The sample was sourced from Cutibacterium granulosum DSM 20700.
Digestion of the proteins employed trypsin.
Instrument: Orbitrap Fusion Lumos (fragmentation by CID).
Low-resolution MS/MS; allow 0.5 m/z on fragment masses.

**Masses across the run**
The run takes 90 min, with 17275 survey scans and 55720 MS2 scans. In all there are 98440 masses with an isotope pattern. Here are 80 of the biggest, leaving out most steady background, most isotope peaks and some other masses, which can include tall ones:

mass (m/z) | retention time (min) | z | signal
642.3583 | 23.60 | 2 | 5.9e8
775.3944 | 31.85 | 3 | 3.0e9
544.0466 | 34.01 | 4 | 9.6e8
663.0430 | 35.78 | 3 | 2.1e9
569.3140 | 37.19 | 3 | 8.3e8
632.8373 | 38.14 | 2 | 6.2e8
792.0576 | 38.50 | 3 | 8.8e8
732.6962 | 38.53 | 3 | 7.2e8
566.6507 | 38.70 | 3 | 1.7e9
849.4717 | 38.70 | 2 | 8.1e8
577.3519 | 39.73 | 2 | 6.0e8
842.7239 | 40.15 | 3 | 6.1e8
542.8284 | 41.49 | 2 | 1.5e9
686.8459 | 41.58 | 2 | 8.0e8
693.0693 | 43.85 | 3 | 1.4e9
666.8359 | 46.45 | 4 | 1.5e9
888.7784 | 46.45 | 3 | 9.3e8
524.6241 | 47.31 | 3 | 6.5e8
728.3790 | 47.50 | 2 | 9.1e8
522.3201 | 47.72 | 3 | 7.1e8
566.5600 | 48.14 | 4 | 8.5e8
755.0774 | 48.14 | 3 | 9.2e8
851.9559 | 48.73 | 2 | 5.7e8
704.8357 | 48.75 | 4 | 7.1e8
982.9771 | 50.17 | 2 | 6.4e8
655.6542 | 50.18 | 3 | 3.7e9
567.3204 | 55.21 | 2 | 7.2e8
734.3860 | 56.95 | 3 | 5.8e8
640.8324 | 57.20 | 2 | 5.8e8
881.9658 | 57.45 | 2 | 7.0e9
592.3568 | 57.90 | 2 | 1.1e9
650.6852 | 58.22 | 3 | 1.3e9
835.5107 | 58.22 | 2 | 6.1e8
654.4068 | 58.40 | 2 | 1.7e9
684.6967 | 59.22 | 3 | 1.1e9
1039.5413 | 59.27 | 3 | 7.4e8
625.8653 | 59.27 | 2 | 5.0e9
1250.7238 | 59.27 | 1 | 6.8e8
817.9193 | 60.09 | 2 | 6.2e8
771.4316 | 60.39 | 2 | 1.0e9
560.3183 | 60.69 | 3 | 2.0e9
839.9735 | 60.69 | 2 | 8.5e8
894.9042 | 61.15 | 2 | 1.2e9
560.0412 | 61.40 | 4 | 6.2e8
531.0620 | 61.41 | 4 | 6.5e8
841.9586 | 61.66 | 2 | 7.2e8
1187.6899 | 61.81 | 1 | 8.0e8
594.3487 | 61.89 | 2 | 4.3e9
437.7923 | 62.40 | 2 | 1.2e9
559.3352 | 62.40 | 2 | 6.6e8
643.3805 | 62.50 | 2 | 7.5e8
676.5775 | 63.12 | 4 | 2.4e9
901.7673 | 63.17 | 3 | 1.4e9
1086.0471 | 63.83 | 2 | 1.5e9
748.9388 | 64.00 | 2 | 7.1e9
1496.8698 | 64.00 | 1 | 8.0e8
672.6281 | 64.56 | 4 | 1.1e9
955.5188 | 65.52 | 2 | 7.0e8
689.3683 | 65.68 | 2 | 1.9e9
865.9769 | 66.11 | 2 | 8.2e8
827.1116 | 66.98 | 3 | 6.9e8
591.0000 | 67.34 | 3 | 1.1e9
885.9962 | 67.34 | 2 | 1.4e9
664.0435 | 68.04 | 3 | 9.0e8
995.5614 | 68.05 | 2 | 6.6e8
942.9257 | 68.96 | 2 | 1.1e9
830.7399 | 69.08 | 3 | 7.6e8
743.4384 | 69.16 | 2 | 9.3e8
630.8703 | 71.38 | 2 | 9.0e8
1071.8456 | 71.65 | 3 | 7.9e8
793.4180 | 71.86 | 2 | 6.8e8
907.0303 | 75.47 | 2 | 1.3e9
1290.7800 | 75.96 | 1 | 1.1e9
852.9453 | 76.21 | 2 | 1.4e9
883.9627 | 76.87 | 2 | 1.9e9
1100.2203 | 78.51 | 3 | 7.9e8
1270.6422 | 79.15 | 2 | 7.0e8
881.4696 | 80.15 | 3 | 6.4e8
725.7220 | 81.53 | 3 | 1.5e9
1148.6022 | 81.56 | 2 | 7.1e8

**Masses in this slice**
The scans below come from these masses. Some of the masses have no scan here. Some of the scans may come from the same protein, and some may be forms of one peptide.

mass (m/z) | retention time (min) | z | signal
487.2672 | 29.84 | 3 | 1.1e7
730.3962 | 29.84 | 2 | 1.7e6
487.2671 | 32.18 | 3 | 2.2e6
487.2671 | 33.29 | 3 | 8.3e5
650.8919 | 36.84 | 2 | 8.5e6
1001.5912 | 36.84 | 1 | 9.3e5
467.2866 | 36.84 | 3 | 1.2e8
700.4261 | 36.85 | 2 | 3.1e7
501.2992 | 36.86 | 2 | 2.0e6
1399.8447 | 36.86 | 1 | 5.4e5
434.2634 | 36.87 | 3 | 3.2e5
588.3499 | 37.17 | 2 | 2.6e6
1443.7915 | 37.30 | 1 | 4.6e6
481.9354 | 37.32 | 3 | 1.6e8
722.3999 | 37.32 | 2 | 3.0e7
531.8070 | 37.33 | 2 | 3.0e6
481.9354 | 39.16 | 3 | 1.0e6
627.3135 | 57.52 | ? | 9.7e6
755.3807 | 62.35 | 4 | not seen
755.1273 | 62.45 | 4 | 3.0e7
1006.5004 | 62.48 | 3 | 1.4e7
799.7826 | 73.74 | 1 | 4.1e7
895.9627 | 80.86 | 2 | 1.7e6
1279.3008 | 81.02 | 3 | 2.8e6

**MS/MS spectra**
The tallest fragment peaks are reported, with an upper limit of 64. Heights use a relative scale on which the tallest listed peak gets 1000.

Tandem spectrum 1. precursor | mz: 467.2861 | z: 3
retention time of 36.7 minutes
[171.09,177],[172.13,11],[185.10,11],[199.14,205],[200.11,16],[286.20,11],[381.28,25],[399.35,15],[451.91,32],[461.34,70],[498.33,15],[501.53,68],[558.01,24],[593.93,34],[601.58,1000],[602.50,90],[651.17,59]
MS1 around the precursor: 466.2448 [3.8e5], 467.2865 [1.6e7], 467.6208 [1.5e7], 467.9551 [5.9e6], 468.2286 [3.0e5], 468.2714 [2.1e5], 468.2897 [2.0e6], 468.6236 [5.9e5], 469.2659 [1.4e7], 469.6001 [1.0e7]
Rank 1: VVSIVGARPQFVK
Confidence: fairly high
Annotation: 171.09 (a2+) | 199.14 (b2+) | 286.20 (b3+) | 381.28 (b4-H2O+) | 399.35 (b4+) | 451.91 (y8++) | 461.34 (precursor-H2O+++) | 498.33 (b5+) | 501.53 (y9++) | 558.01 (y10++) | 601.58 (y11++) | 651.17 (y12++)

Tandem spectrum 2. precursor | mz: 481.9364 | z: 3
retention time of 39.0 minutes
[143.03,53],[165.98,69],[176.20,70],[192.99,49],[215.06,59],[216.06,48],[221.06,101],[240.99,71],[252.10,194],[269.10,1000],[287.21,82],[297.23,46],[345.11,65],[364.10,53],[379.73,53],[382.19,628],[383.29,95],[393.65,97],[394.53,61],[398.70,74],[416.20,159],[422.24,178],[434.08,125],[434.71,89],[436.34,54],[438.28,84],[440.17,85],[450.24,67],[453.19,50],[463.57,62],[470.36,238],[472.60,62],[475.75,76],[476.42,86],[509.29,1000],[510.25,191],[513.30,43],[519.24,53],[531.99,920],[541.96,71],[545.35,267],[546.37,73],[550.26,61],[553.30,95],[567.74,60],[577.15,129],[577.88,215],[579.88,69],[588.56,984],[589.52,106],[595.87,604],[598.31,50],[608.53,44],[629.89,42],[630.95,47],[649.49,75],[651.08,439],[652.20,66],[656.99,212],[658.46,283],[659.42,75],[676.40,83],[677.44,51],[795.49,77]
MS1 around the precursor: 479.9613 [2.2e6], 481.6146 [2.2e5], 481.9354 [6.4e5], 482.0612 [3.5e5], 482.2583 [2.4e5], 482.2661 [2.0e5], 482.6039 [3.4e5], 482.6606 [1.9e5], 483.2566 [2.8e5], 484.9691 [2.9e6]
Rank 1: MHLPVAHLEAGLR
Confidence: high
Annotation: 269.10 (b2+) | 345.11 (y3+) | 382.19 (b3+) | 383.29 (b3+ 13C) | 393.65 (b7++) | 416.20 (y4+) | 434.08 (y8++) | 438.28 (y12+++) | 450.24 (b8++) | 531.99 (y10++) | 545.35 (y5+) | 546.37 (y5+ 13C) | 588.56 (y11++) | 649.49 (b6+) | 656.99 (y12++) | 658.46 (y6+) | 659.42 (y6+ 13C) | 795.49 (y7+)

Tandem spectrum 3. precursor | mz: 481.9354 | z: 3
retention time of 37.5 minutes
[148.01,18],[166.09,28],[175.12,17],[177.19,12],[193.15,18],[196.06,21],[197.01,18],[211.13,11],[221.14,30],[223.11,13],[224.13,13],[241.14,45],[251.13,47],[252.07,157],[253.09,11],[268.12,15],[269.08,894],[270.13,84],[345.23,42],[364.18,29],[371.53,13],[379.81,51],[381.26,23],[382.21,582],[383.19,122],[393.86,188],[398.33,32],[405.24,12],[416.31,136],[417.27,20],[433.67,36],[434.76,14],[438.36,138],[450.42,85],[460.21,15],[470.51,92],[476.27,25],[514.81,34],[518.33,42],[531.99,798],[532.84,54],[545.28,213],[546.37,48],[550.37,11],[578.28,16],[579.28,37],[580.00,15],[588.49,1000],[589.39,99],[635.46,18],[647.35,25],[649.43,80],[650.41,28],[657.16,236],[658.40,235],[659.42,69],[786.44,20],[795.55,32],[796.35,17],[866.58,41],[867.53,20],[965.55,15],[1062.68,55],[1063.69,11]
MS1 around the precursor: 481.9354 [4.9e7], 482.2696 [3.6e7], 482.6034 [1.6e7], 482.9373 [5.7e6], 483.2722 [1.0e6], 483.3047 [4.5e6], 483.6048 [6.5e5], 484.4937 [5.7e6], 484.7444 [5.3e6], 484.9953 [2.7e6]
The same precursor as scan 2. Shared peaks include that scan's y4+, y5+, y7+, y8++, y10++, y11++, y12++ and y12+++.
Rank 1: MHLPVAHLEAGLR
Confidence: high
Annotation: 241.14 (a2+) | 251.13 (b2-H2O+) | 252.07 (b2-NH3+) | 269.08 (b2+) | 345.23 (y3+) | 364.18 (b3-H2O+) | 382.21 (b3+) | 383.19 (b3+ 13C) | 393.86 (b7++) | 416.31 (y4+) | 417.27 (y4+ 13C) | 433.67 (y8++) | 438.36 (y12+++) | 450.42 (b8++) | 514.81 (b9++) | 531.99 (y10++) | 545.28 (y5+) | 546.37 (y5+ 13C) | 588.49 (y11++) | 649.43 (b6+) | 650.41 (b6+ 13C) | 657.16 (y12++) | 786.44 (b7+) | 795.55 (y7+) | 796.35 (y7+ 13C) | 866.58 (y8+) | 867.53 (y8+ 13C) | 965.55 (y9+) | 1062.68 (y10+) | 1063.69 (y10+ 13C)

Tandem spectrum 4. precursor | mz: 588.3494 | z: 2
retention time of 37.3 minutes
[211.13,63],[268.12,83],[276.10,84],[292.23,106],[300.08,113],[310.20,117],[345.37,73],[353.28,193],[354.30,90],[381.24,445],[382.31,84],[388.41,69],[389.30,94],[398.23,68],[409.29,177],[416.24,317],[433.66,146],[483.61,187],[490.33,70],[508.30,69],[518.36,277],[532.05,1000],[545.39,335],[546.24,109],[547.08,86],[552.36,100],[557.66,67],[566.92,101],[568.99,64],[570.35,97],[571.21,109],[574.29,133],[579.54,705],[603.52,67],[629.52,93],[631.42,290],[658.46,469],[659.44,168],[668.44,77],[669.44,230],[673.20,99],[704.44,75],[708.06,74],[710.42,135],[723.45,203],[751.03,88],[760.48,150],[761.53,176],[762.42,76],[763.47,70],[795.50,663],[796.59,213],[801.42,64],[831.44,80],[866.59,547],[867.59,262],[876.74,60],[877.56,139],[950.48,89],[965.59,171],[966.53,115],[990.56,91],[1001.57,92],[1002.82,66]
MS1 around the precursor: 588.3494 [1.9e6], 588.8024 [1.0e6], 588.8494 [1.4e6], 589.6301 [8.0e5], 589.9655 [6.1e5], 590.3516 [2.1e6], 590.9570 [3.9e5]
Compared with scan 3, the neutral mass is about 268.10 Da lighter. The peaks in common include that scan's y3+, y4+, y5+, y7+, y8+, y9+ and y10++. Moved by the same mass: scan 3's b6+ to 381.24 (b4+ here), b7+ to 518.36 (b5+ here).
Rank 1: LPVAHLEAGLR
Confidence: high
Annotation: 211.13 (b2+) | 292.23 (b3-H2O+) | 310.20 (b3+) | 345.37 (y3+) | 353.28 (a4+) | 381.24 (b4+) | 382.31 (b4+ 13C) | 416.24 (y4+) | 483.61 (y9++) | 490.33 (a5+) | 518.36 (b5+) | 532.05 (y10++) | 545.39 (y5+) | 546.24 (y5+ 13C) | 579.54 (precursor-H2O++) | 603.52 (a6+) | 631.42 (b6+) | 658.46 (y6+) | 659.44 (y6+ 13C) | 760.48 (b7+) | 795.50 (y7+) | 796.59 (y7+ 13C) | 831.44 (b8+) | 866.59 (y8+) | 867.59 (y8+ 13C) | 965.59 (y9+) | 966.53 (y9+ 13C) | 1001.57 (b10+)

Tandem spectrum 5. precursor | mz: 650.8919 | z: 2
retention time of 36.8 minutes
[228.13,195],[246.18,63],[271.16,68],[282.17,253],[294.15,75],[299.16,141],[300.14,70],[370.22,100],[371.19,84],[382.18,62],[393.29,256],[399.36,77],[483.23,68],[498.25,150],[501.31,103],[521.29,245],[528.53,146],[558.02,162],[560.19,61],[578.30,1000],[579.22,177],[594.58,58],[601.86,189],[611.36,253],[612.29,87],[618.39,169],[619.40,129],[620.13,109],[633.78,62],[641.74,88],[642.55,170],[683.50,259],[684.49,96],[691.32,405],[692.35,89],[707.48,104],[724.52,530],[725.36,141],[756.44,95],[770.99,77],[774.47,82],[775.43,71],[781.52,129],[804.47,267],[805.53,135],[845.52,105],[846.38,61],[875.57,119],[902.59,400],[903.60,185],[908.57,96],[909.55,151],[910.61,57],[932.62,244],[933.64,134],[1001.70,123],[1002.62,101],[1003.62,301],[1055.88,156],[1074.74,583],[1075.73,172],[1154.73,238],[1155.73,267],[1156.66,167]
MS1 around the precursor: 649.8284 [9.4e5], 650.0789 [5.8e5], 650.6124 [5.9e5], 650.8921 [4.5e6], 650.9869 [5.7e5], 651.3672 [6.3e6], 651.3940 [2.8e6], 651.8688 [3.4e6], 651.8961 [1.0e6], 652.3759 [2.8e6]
Against scan 1, the neutral mass is about 99.07 Da lighter. The two peak together, so the shorter may have broken off the longer in the ion source. The peaks in common include scan 1's y9++ and y10++. Moved by the same mass: scan 1's b5+ to 399.36 (b4+ here).
Rank 1: VSIVGARPQFVK
Confidence: high
Annotation: 228.13 (y2-H2O+) | 246.18 (y2+) | 282.17 (b3-H2O+) | 393.29 (y3+) | 399.36 (b4+) | 501.31 (y9++) | 521.29 (y4+) | 528.53 (b10++) | 558.02 (y10++) | 578.30 (b11++) | 618.39 (y5+) | 683.50 (b7+) | 684.49 (b7+ 13C) | 774.47 (y6+) | 845.52 (y7+) | 846.38 (y7+ 13C) | 902.59 (y8+) | 903.60 (y8+ 13C) | 908.57 (b9+) | 1001.70 (y9+) | 1154.73 (b11+)

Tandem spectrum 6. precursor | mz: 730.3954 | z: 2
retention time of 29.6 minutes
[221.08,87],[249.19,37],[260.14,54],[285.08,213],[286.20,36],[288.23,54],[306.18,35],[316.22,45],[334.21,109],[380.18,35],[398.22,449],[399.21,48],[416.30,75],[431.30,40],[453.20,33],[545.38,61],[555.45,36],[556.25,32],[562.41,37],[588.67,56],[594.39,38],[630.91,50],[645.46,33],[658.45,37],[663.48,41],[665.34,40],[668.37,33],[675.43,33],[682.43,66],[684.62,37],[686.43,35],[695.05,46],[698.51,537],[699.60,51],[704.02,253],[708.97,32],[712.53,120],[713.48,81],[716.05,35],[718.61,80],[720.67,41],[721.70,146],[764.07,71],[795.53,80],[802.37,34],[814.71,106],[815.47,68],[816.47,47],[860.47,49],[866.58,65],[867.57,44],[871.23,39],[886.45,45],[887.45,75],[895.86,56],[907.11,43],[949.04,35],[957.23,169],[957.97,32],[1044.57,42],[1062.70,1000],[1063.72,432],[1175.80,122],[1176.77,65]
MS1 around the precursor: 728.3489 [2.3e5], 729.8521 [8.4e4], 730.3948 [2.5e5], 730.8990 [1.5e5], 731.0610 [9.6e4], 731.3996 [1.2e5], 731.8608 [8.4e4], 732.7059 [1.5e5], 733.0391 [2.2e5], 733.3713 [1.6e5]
Against scan 2, this peptide measures about 15.99 Da heavier. Recurring here: that scan's y4+, y5+, y6+ and y7+. Shifted by that mass: that scan's b2+ to 285.08, b3+ to 398.22, b6+ to 665.34.
Rank 1: M(+15.99)HLPVAHLEAGLR
Confidence: high
Annotation: 285.08 (b2+) | 288.23 (y2+) | 380.18 (b3-H2O+) | 398.22 (b3+) | 416.30 (y4+) | 545.38 (y5+) | 594.39 (b5+) | 658.45 (y6+) | 665.34 (b6+) | 721.70 (precursor-H2O++) | 795.53 (y7+) | 866.58 (y8+) | 867.57 (y8+ 13C) | 1044.57 (b9+) | 1062.70 (y10+) | 1063.72 (y10+ 13C) | 1175.80 (y11+) | 1176.77 (y11+ 13C)

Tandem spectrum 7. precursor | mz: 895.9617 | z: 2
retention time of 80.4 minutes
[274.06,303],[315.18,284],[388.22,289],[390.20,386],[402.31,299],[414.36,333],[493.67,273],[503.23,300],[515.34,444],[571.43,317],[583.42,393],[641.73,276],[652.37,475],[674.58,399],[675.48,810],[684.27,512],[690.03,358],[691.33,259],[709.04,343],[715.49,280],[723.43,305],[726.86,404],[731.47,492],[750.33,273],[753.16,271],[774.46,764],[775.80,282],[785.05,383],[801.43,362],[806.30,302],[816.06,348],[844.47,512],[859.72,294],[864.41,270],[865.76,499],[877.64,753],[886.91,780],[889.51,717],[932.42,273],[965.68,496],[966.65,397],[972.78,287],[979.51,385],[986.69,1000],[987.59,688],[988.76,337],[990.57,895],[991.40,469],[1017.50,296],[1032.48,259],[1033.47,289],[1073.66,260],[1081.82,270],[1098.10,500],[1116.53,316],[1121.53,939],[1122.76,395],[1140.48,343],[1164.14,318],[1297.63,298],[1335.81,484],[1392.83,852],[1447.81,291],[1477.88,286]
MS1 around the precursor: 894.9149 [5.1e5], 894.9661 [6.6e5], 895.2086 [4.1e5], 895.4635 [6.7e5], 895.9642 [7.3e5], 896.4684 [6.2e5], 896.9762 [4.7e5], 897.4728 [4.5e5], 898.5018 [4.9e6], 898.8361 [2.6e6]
Rank 1: SVLVGDVMTDVC(+57.02)LQVR
Confidence: high
Annotation: 274.06 (y2+) | 402.31 (y3+) | 515.34 (y4+) | 571.43 (b6+) | 652.37 (b7-H2O+) | 675.48 (y5+) | 774.46 (y6+) | 801.43 (b8+) | 886.91 (precursor-H2O++) | 889.51 (y7+) | 990.57 (y8+) | 991.40 (y8+ 13C) | 1017.50 (b10+) | 1116.53 (b11+) | 1121.53 (y9+) | 1335.81 (y11+) | 1392.83 (y12+)

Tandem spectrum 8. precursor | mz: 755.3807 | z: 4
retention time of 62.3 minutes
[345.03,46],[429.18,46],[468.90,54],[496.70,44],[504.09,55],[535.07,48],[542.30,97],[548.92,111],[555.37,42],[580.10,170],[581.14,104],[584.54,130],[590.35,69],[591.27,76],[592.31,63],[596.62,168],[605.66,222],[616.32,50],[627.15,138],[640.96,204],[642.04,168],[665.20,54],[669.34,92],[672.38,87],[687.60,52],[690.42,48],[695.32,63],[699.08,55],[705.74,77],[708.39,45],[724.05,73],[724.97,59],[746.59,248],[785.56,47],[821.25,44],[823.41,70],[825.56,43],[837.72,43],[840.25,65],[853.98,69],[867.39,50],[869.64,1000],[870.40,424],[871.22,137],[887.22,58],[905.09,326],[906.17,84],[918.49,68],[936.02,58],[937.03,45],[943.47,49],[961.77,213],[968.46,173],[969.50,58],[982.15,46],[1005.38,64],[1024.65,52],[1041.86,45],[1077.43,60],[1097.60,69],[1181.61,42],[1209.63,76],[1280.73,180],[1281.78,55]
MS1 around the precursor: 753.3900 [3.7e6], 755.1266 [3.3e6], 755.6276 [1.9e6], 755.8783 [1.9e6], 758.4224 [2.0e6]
Rank 1: VLTDHAADLC(+57.02)LAPTEVAMGHLADEGLAAR at M+1
Confidence: fairly high
Annotation: 429.18 (b4+) | 548.92 (b10++) | 580.10 (y17+++) | 605.66 (b11++) | 616.32 (y6+) | 640.96 (b12++) | 690.42 (b7-H2O+) | 708.39 (b7+) | 823.41 (b8+) | 853.98 (b16++) | 869.64 (y17++) | 905.09 (y18++) | 918.49 (b9-H2O+) | 961.77 (y19++) | 1209.63 (b11+) | 1280.73 (b12+) | 1281.78 (b12+ 13C)

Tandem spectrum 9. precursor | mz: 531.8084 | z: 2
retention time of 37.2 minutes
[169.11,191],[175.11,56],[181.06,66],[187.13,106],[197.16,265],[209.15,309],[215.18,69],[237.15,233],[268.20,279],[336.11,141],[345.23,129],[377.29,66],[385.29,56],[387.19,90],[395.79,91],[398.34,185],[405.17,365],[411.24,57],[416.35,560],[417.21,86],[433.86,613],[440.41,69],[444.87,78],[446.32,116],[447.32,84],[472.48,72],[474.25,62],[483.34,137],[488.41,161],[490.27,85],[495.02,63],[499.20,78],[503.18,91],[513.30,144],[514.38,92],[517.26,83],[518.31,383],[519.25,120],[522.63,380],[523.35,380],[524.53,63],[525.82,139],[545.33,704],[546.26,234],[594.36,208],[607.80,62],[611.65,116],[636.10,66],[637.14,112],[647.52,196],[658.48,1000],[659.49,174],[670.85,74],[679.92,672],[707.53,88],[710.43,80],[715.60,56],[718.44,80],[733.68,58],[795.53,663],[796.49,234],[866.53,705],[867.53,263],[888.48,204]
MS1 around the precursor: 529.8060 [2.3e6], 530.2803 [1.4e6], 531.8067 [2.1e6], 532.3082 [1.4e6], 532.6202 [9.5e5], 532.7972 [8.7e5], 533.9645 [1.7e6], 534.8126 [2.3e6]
Compared with scan 4, this peptide measures about 113.08 Da lighter. The peaks in common include that scan's y3+, y4+, y5+, y6+, y7+, y8+ and y9++. Shifted by that mass: that scan's b3+ to 197.16 (b2+ here), b4+ to 268.20 (b3+ here), b5+ to 405.17 (b4+ here), b6+ to 518.31 (b5+ here), b7+ to 647.52 (b6+ here).
Rank 1: PVAHLEAGLR
Confidence: high
Annotation: 169.11 (a2+) | 175.11 (y1+) | 197.16 (b2+) | 268.20 (b3+) | 345.23 (y3+) | 377.29 (a4+) | 387.19 (b4-H2O+) | 398.34 (y4-H2O+ or y7++) | 405.17 (b4+) | 416.35 (y4+) | 417.21 (y4+ 13C) | 433.86 (y8++) | 483.34 (y9++) | 518.31 (b5+) | 519.25 (b5+ 13C) | 522.63 (precursor-H2O++) | 545.33 (y5+) | 546.26 (y5+ 13C) | 647.52 (b6+) | 658.48 (y6+) | 659.49 (y6+ 13C) | 718.44 (b7+) | 795.53 (y7+) | 796.49 (y7+ 13C) | 866.53 (y8+) | 867.53 (y8+ 13C) | 888.48 (b9+)

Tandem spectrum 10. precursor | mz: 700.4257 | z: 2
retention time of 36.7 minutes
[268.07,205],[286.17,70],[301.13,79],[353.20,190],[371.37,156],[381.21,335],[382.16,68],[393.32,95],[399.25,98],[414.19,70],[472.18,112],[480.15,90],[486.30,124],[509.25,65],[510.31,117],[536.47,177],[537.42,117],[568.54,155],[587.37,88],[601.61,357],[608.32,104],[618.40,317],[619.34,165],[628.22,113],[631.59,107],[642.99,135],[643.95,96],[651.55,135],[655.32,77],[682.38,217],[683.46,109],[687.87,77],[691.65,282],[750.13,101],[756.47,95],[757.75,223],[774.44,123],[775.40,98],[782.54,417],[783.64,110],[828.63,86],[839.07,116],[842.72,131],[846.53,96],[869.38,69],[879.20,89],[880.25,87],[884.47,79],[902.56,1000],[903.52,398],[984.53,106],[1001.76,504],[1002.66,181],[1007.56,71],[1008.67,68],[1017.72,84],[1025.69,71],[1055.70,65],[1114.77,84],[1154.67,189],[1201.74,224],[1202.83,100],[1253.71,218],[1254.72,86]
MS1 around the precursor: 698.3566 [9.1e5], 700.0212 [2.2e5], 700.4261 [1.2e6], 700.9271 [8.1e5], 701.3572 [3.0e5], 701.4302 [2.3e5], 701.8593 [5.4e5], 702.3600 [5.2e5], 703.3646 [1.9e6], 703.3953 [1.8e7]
The same neutral mass as scan 1, in a different charge state and at about the same time. Recurring here: that scan's b3+, b4+ and y11++.
Rank 1: VVSIVGARPQFVK
Confidence: high
Annotation: 286.17 (b3+) | 371.37 (a4+) | 381.21 (b4-H2O+) | 382.16 (b4-H2O+ 13C) | 393.32 (y3+) | 399.25 (b4+) | 601.61 (y11++) | 608.32 (b7-H2O+) | 618.40 (y5+) | 619.34 (y5+ 13C) | 691.65 (precursor-H2O++) | 774.44 (y6+) | 782.54 (b8+) | 783.64 (b8+ 13C) | 884.47 (y8-H2O+) | 902.56 (y8+) | 903.52 (y8+ 13C) | 1001.76 (y9+) | 1002.66 (y9+ 13C) | 1007.56 (b10+) | 1114.77 (y10+) | 1154.67 (b11+) | 1201.74 (y11+) | 1202.83 (y11+ 13C) | 1253.71 (b12+) | 1254.72 (b12+ 13C)

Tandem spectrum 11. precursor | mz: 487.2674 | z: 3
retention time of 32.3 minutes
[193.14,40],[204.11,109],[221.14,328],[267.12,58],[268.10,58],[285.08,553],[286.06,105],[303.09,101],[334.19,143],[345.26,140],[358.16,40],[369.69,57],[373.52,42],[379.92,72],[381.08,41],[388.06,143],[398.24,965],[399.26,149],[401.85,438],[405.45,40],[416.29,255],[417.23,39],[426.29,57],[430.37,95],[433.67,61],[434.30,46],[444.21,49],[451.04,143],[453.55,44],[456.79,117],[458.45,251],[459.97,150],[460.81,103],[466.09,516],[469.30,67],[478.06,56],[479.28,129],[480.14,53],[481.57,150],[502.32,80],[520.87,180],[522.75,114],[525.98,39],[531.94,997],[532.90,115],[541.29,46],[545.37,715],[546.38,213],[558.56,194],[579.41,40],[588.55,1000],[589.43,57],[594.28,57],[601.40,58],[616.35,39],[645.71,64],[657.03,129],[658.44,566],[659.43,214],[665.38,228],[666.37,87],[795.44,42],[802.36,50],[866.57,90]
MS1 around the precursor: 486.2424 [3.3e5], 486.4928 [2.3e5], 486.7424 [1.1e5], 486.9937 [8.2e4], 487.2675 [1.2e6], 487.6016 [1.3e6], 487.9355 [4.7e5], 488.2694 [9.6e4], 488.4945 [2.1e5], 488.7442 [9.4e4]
The same neutral mass as scan 6, in a different charge state, but 3 min later. The peaks in common include scan 6's b2+, b5+, b6+, y4+, y5+, y6+, y7+ and y8+.
Rank 1: M(+15.99)HLPVAHLEAGLR
Confidence: high
Annotation: 267.12 (b2-H2O+) | 285.08 (b2+) | 345.26 (y3+) | 398.24 (b3+ or y7++) | 401.85 (b7++) | 416.29 (y4+) | 417.23 (y4+ 13C) | 458.45 (b8++) | 481.57 (precursor-H2O+++) | 522.75 (b9++ or y10-H2O++) | 531.94 (y10++) | 545.37 (y5+) | 546.38 (y5+ 13C) | 558.56 (b10++) | 588.55 (y11++) | 594.28 (b5+) | 657.03 (y12++) | 658.44 (y6+) | 659.43 (y6+ 13C) | 665.38 (b6+) | 666.37 (b6+ 13C) | 795.44 (y7+) | 802.36 (b7+) | 866.57 (y8+)

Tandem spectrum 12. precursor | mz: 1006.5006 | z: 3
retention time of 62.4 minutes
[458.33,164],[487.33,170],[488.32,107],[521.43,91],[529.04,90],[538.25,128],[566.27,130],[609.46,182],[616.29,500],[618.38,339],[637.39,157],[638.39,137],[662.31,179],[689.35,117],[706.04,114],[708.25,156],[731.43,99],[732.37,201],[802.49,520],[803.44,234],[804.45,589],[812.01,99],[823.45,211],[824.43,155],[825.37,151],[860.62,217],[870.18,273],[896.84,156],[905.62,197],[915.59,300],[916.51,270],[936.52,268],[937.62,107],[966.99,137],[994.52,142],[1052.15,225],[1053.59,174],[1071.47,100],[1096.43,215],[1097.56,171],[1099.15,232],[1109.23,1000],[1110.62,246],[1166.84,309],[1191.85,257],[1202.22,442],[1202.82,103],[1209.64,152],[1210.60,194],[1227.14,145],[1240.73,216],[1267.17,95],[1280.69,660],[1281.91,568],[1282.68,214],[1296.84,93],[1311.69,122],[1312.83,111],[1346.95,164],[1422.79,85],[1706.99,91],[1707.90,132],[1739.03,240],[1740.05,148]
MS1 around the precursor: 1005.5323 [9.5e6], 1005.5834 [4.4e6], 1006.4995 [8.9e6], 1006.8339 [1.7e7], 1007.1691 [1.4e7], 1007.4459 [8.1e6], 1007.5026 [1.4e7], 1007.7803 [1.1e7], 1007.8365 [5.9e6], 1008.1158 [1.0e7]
Rank 1: VLTDHAADLC(+57.02)LAPTEVAMGHLADEGLAAR
Confidence: high
Annotation: 458.33 (y9++) | 487.33 (y5+) | 566.27 (b5+) | 616.29 (y6+) | 637.39 (b6+) | 706.04 (y14++) | 708.25 (b7+) | 731.43 (y7+) | 802.49 (y8+) | 803.44 (y8+ 13C) | 804.45 (b15++) | 823.45 (b8+) | 860.62 (y17-H2O++) | 915.59 (y9+) | 936.52 (b9+) | 937.62 (b9+ 13C) | 1052.15 (b20++) | 1096.43 (b10+) | 1097.56 (b10+ 13C) | 1209.64 (b11+) | 1240.73 (y12+) | 1280.69 (b12+) | 1311.69 (y13+) | 1312.83 (y13+ 13C) | 1706.99 (b16+)

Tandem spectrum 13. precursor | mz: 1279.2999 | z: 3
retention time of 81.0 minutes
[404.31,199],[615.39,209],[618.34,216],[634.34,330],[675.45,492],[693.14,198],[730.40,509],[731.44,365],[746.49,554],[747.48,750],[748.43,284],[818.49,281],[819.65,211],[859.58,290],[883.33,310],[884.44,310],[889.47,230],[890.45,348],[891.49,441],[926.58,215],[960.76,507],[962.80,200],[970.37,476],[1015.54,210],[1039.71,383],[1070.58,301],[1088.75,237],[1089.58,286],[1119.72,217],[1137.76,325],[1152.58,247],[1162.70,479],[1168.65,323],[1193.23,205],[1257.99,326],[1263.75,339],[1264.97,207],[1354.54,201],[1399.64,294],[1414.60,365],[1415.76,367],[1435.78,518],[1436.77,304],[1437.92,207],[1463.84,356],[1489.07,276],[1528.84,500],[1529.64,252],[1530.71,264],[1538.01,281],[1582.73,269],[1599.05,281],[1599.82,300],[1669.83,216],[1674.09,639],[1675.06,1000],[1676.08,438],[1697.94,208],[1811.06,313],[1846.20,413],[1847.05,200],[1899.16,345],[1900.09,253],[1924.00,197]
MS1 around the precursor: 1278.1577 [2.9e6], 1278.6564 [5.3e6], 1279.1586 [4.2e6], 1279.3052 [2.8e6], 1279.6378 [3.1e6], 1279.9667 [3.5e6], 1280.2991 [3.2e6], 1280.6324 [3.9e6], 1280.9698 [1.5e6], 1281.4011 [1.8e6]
Rank 1: MLEQLDPVLEDMNPDWVLVYGDTN(+0.98)STIAGTLSAVK
Confidence: fairly high
Annotation: 404.31 (y4+) | 615.39 (b5+) | 618.34 (y6+) | 675.45 (y7+) | 730.40 (b6+) | 746.49 (y8+) | 859.58 (y9+) | 926.58 (b8+) | 960.76 (y10+) | 1039.71 (b9+ or y20-H2O++) | 1119.72 (b19++) | 1162.70 (y12+) | 1168.65 (b10+) | 1263.75 (y13+) | 1399.64 (y26++) | 1414.60 (b12+) | 1415.76 (b12+ 13C) | 1435.78 (y15+) | 1436.77 (y15+ 13C) | 1489.07 (b26++) | 1528.84 (b13+) | 1529.64 (b13+ 13C) | 1599.05 (y16+) | 1697.94 (y17+) | 1811.06 (y18+)

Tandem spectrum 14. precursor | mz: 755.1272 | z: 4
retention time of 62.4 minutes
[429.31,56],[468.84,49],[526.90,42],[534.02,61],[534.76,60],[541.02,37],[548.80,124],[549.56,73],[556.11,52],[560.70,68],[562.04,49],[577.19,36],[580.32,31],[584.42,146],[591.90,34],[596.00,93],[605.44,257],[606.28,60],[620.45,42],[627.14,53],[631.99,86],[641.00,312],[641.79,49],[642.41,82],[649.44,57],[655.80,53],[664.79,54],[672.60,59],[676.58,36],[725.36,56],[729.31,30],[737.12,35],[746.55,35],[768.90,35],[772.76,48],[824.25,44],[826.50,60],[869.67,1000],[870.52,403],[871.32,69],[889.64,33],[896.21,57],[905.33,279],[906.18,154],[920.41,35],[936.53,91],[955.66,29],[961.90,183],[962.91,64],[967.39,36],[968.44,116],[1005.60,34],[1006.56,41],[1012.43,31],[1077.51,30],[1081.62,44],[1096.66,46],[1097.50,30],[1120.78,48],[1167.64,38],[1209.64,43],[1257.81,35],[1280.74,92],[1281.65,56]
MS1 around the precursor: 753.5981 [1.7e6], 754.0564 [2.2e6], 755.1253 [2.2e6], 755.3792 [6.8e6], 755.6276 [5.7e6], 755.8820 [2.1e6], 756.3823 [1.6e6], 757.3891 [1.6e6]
Same neutral mass as scan 12, at another charge and at about the same time. Shared peaks include scan 12's b9+, b10+, b11+ and b12+.
Rank 1: VLTDHAADLC(+57.02)LAPTEVAMGHLADEGLAAR
Confidence: fairly high
Annotation: 429.31 (b4+) | 548.80 (b10++) | 605.44 (b11++) | 631.99 (b12-H2O++) | 641.00 (b12++) | 869.67 (y17++) | 889.64 (b17++) | 905.33 (y18++) | 936.53 (b9+) | 961.90 (y19++) | 1096.66 (b10+) | 1097.50 (b10+ 13C) | 1209.64 (b11+) | 1280.74 (b12+) | 1281.65 (b12+ 13C)

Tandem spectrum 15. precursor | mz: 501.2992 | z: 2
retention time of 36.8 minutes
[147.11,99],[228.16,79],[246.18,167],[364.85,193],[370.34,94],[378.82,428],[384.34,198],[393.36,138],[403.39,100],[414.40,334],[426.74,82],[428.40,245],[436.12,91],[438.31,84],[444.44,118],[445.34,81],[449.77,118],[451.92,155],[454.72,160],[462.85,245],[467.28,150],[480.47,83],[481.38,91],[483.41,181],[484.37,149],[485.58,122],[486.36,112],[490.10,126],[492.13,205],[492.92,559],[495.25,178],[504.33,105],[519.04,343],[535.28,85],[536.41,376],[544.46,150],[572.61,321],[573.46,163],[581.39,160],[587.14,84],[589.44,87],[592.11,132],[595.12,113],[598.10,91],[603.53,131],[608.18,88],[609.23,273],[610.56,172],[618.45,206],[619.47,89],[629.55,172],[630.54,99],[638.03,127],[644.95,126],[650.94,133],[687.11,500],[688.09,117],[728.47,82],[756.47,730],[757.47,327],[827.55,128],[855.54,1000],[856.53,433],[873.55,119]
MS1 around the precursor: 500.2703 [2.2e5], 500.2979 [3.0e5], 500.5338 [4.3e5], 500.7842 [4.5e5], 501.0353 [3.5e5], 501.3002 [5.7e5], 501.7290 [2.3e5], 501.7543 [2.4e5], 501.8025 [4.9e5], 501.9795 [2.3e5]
Compared with scan 5, this peptide measures about 299.19 Da lighter. The two peak together, so the shorter may have broken off the longer in the ion source. Recurring here: scan 5's y2+, y3+ and y5+. Shifted by that mass, divided by the ion's charge: that scan's b7+ to 384.34 (b4+ here), b10++ to 378.82 (b7++ here), b11+ to 855.54 (b8+ here).
Rank 1: VGARPQFVK
Confidence: high
Annotation: 147.11 (y1+) | 228.16 (b3+) | 246.18 (y2+) | 378.82 (b7++) | 384.34 (b4+) | 393.36 (y3+) | 451.92 (y8++) | 481.38 (b5+) | 504.33 (y4-NH3+) | 618.45 (y5+) | 619.47 (y5+ 13C) | 756.47 (b7+) | 757.47 (b7+ 13C) | 827.55 (a8+ or y7-H2O+) | 855.54 (b8+) | 856.53 (b8+ 13C)

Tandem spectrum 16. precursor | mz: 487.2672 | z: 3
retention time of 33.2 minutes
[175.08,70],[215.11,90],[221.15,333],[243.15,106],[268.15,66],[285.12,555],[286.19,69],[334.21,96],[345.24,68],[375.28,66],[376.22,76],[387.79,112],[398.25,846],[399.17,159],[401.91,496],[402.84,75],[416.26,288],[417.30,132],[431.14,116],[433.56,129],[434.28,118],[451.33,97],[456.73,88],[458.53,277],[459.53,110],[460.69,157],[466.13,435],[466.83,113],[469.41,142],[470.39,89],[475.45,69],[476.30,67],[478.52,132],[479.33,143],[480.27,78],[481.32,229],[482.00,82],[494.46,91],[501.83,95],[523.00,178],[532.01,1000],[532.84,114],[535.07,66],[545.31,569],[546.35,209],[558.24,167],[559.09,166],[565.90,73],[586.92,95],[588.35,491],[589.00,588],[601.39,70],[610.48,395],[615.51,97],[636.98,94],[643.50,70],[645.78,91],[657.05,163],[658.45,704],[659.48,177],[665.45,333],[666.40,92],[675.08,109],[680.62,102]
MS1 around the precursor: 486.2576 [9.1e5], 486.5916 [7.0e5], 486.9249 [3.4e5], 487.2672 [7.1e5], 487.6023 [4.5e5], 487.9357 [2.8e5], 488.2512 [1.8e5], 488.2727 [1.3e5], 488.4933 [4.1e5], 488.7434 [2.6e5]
The same precursor as scan 11. The peaks in common include scan 11's b10++, y3+, y4+, y5+, y6+, y10++, y11++ and y12++.
Rank 1: M(+15.99)HLPVAHLEAGLR
Confidence: high
Annotation: 175.08 (y1+) | 285.12 (b2+) | 345.24 (y3+) | 398.25 (b3+ or y7++) | 401.91 (b7++) | 416.26 (y4+) | 458.53 (b8++) | 481.32 (precursor-H2O+++) | 523.00 (b9++ or y10-H2O++) | 532.01 (y10++) | 545.31 (y5+) | 546.35 (y5+ 13C) | 558.24 (b10++) | 586.92 (b11++) | 588.35 (y11++) | 643.50 (b12++) | 657.05 (y12++) | 658.45 (y6+) | 659.48 (y6+ 13C) | 665.45 (b6+) | 666.40 (b6+ 13C)

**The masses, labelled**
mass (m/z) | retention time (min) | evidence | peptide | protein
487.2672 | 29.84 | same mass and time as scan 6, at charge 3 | M(+15.99)HLPVAHLEAGLR | UDP-N-acetylglucosamine 2-epimerase (A0A9X5LSY9)
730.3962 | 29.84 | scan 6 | M(+15.99)HLPVAHLEAGLR | UDP-N-acetylglucosamine 2-epimerase (A0A9X5LSY9)
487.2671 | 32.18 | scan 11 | M(+15.99)HLPVAHLEAGLR | UDP-N-acetylglucosamine 2-epimerase (A0A9X5LSY9)
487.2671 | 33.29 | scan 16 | M(+15.99)HLPVAHLEAGLR | UDP-N-acetylglucosamine 2-epimerase (A0A9X5LSY9)
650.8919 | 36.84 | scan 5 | VSIVGARPQFVK | UDP-N-acetylglucosamine 2-epimerase (A0A9X5LSY9)
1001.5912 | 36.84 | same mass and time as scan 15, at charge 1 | VGARPQFVK | UDP-N-acetylglucosamine 2-epimerase (A0A9X5LSY9)
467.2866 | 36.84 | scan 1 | VVSIVGARPQFVK | UDP-N-acetylglucosamine 2-epimerase (A0A9X5LSY9)
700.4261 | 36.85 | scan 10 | VVSIVGARPQFVK | UDP-N-acetylglucosamine 2-epimerase (A0A9X5LSY9)
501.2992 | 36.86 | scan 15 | VGARPQFVK | UDP-N-acetylglucosamine 2-epimerase (A0A9X5LSY9)
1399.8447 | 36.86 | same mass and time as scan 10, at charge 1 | VVSIVGARPQFVK | UDP-N-acetylglucosamine 2-epimerase (A0A9X5LSY9)
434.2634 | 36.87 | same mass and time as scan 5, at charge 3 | VSIVGARPQFVK | UDP-N-acetylglucosamine 2-epimerase (A0A9X5LSY9)
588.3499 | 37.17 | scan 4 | LPVAHLEAGLR | UDP-N-acetylglucosamine 2-epimerase (A0A9X5LSY9)
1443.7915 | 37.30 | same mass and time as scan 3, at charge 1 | MHLPVAHLEAGLR | UDP-N-acetylglucosamine 2-epimerase (A0A9X5LSY9)
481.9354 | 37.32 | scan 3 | MHLPVAHLEAGLR | UDP-N-acetylglucosamine 2-epimerase (A0A9X5LSY9)
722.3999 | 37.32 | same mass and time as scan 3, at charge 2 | MHLPVAHLEAGLR | UDP-N-acetylglucosamine 2-epimerase (A0A9X5LSY9)
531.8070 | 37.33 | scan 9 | PVAHLEAGLR | UDP-N-acetylglucosamine 2-epimerase (A0A9X5LSY9)
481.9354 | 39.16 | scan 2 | MHLPVAHLEAGLR | UDP-N-acetylglucosamine 2-epimerase (A0A9X5LSY9)
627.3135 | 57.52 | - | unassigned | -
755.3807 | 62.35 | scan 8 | VLTDHAADLC(+57.02)LAPTEVAMGHLADEGLAAR at M+1 | UDP-N-acetylglucosamine 2-epimerase (A0A9X5LSY9)
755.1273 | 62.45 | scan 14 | VLTDHAADLC(+57.02)LAPTEVAMGHLADEGLAAR | UDP-N-acetylglucosamine 2-epimerase (A0A9X5LSY9)
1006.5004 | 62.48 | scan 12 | VLTDHAADLC(+57.02)LAPTEVAMGHLADEGLAAR | UDP-N-acetylglucosamine 2-epimerase (A0A9X5LSY9)
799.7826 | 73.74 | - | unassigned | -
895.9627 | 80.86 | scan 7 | SVLVGDVMTDVC(+57.02)LQVR | UDP-N-acetylglucosamine 2-epimerase (A0A9X5LSY9)
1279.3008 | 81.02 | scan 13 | MLEQLDPVLEDMNPDWVLVYGDTN(+0.98)STIAGTLSAVK | UDP-N-acetylglucosamine 2-epimerase (A0A9X5LSY9)

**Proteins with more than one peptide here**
- Scans 1, 2, 3, 4, 5, 6, 7, 8, 9, 10, 11, 12, 13, 14, 15 and 16: 9 peptides of UDP-N-acetylglucosamine 2-epimerase (L860_08790, A0A9X5LSY9). These scans cover residues 3-15, 74-121 and 134-178 of its 357 residues.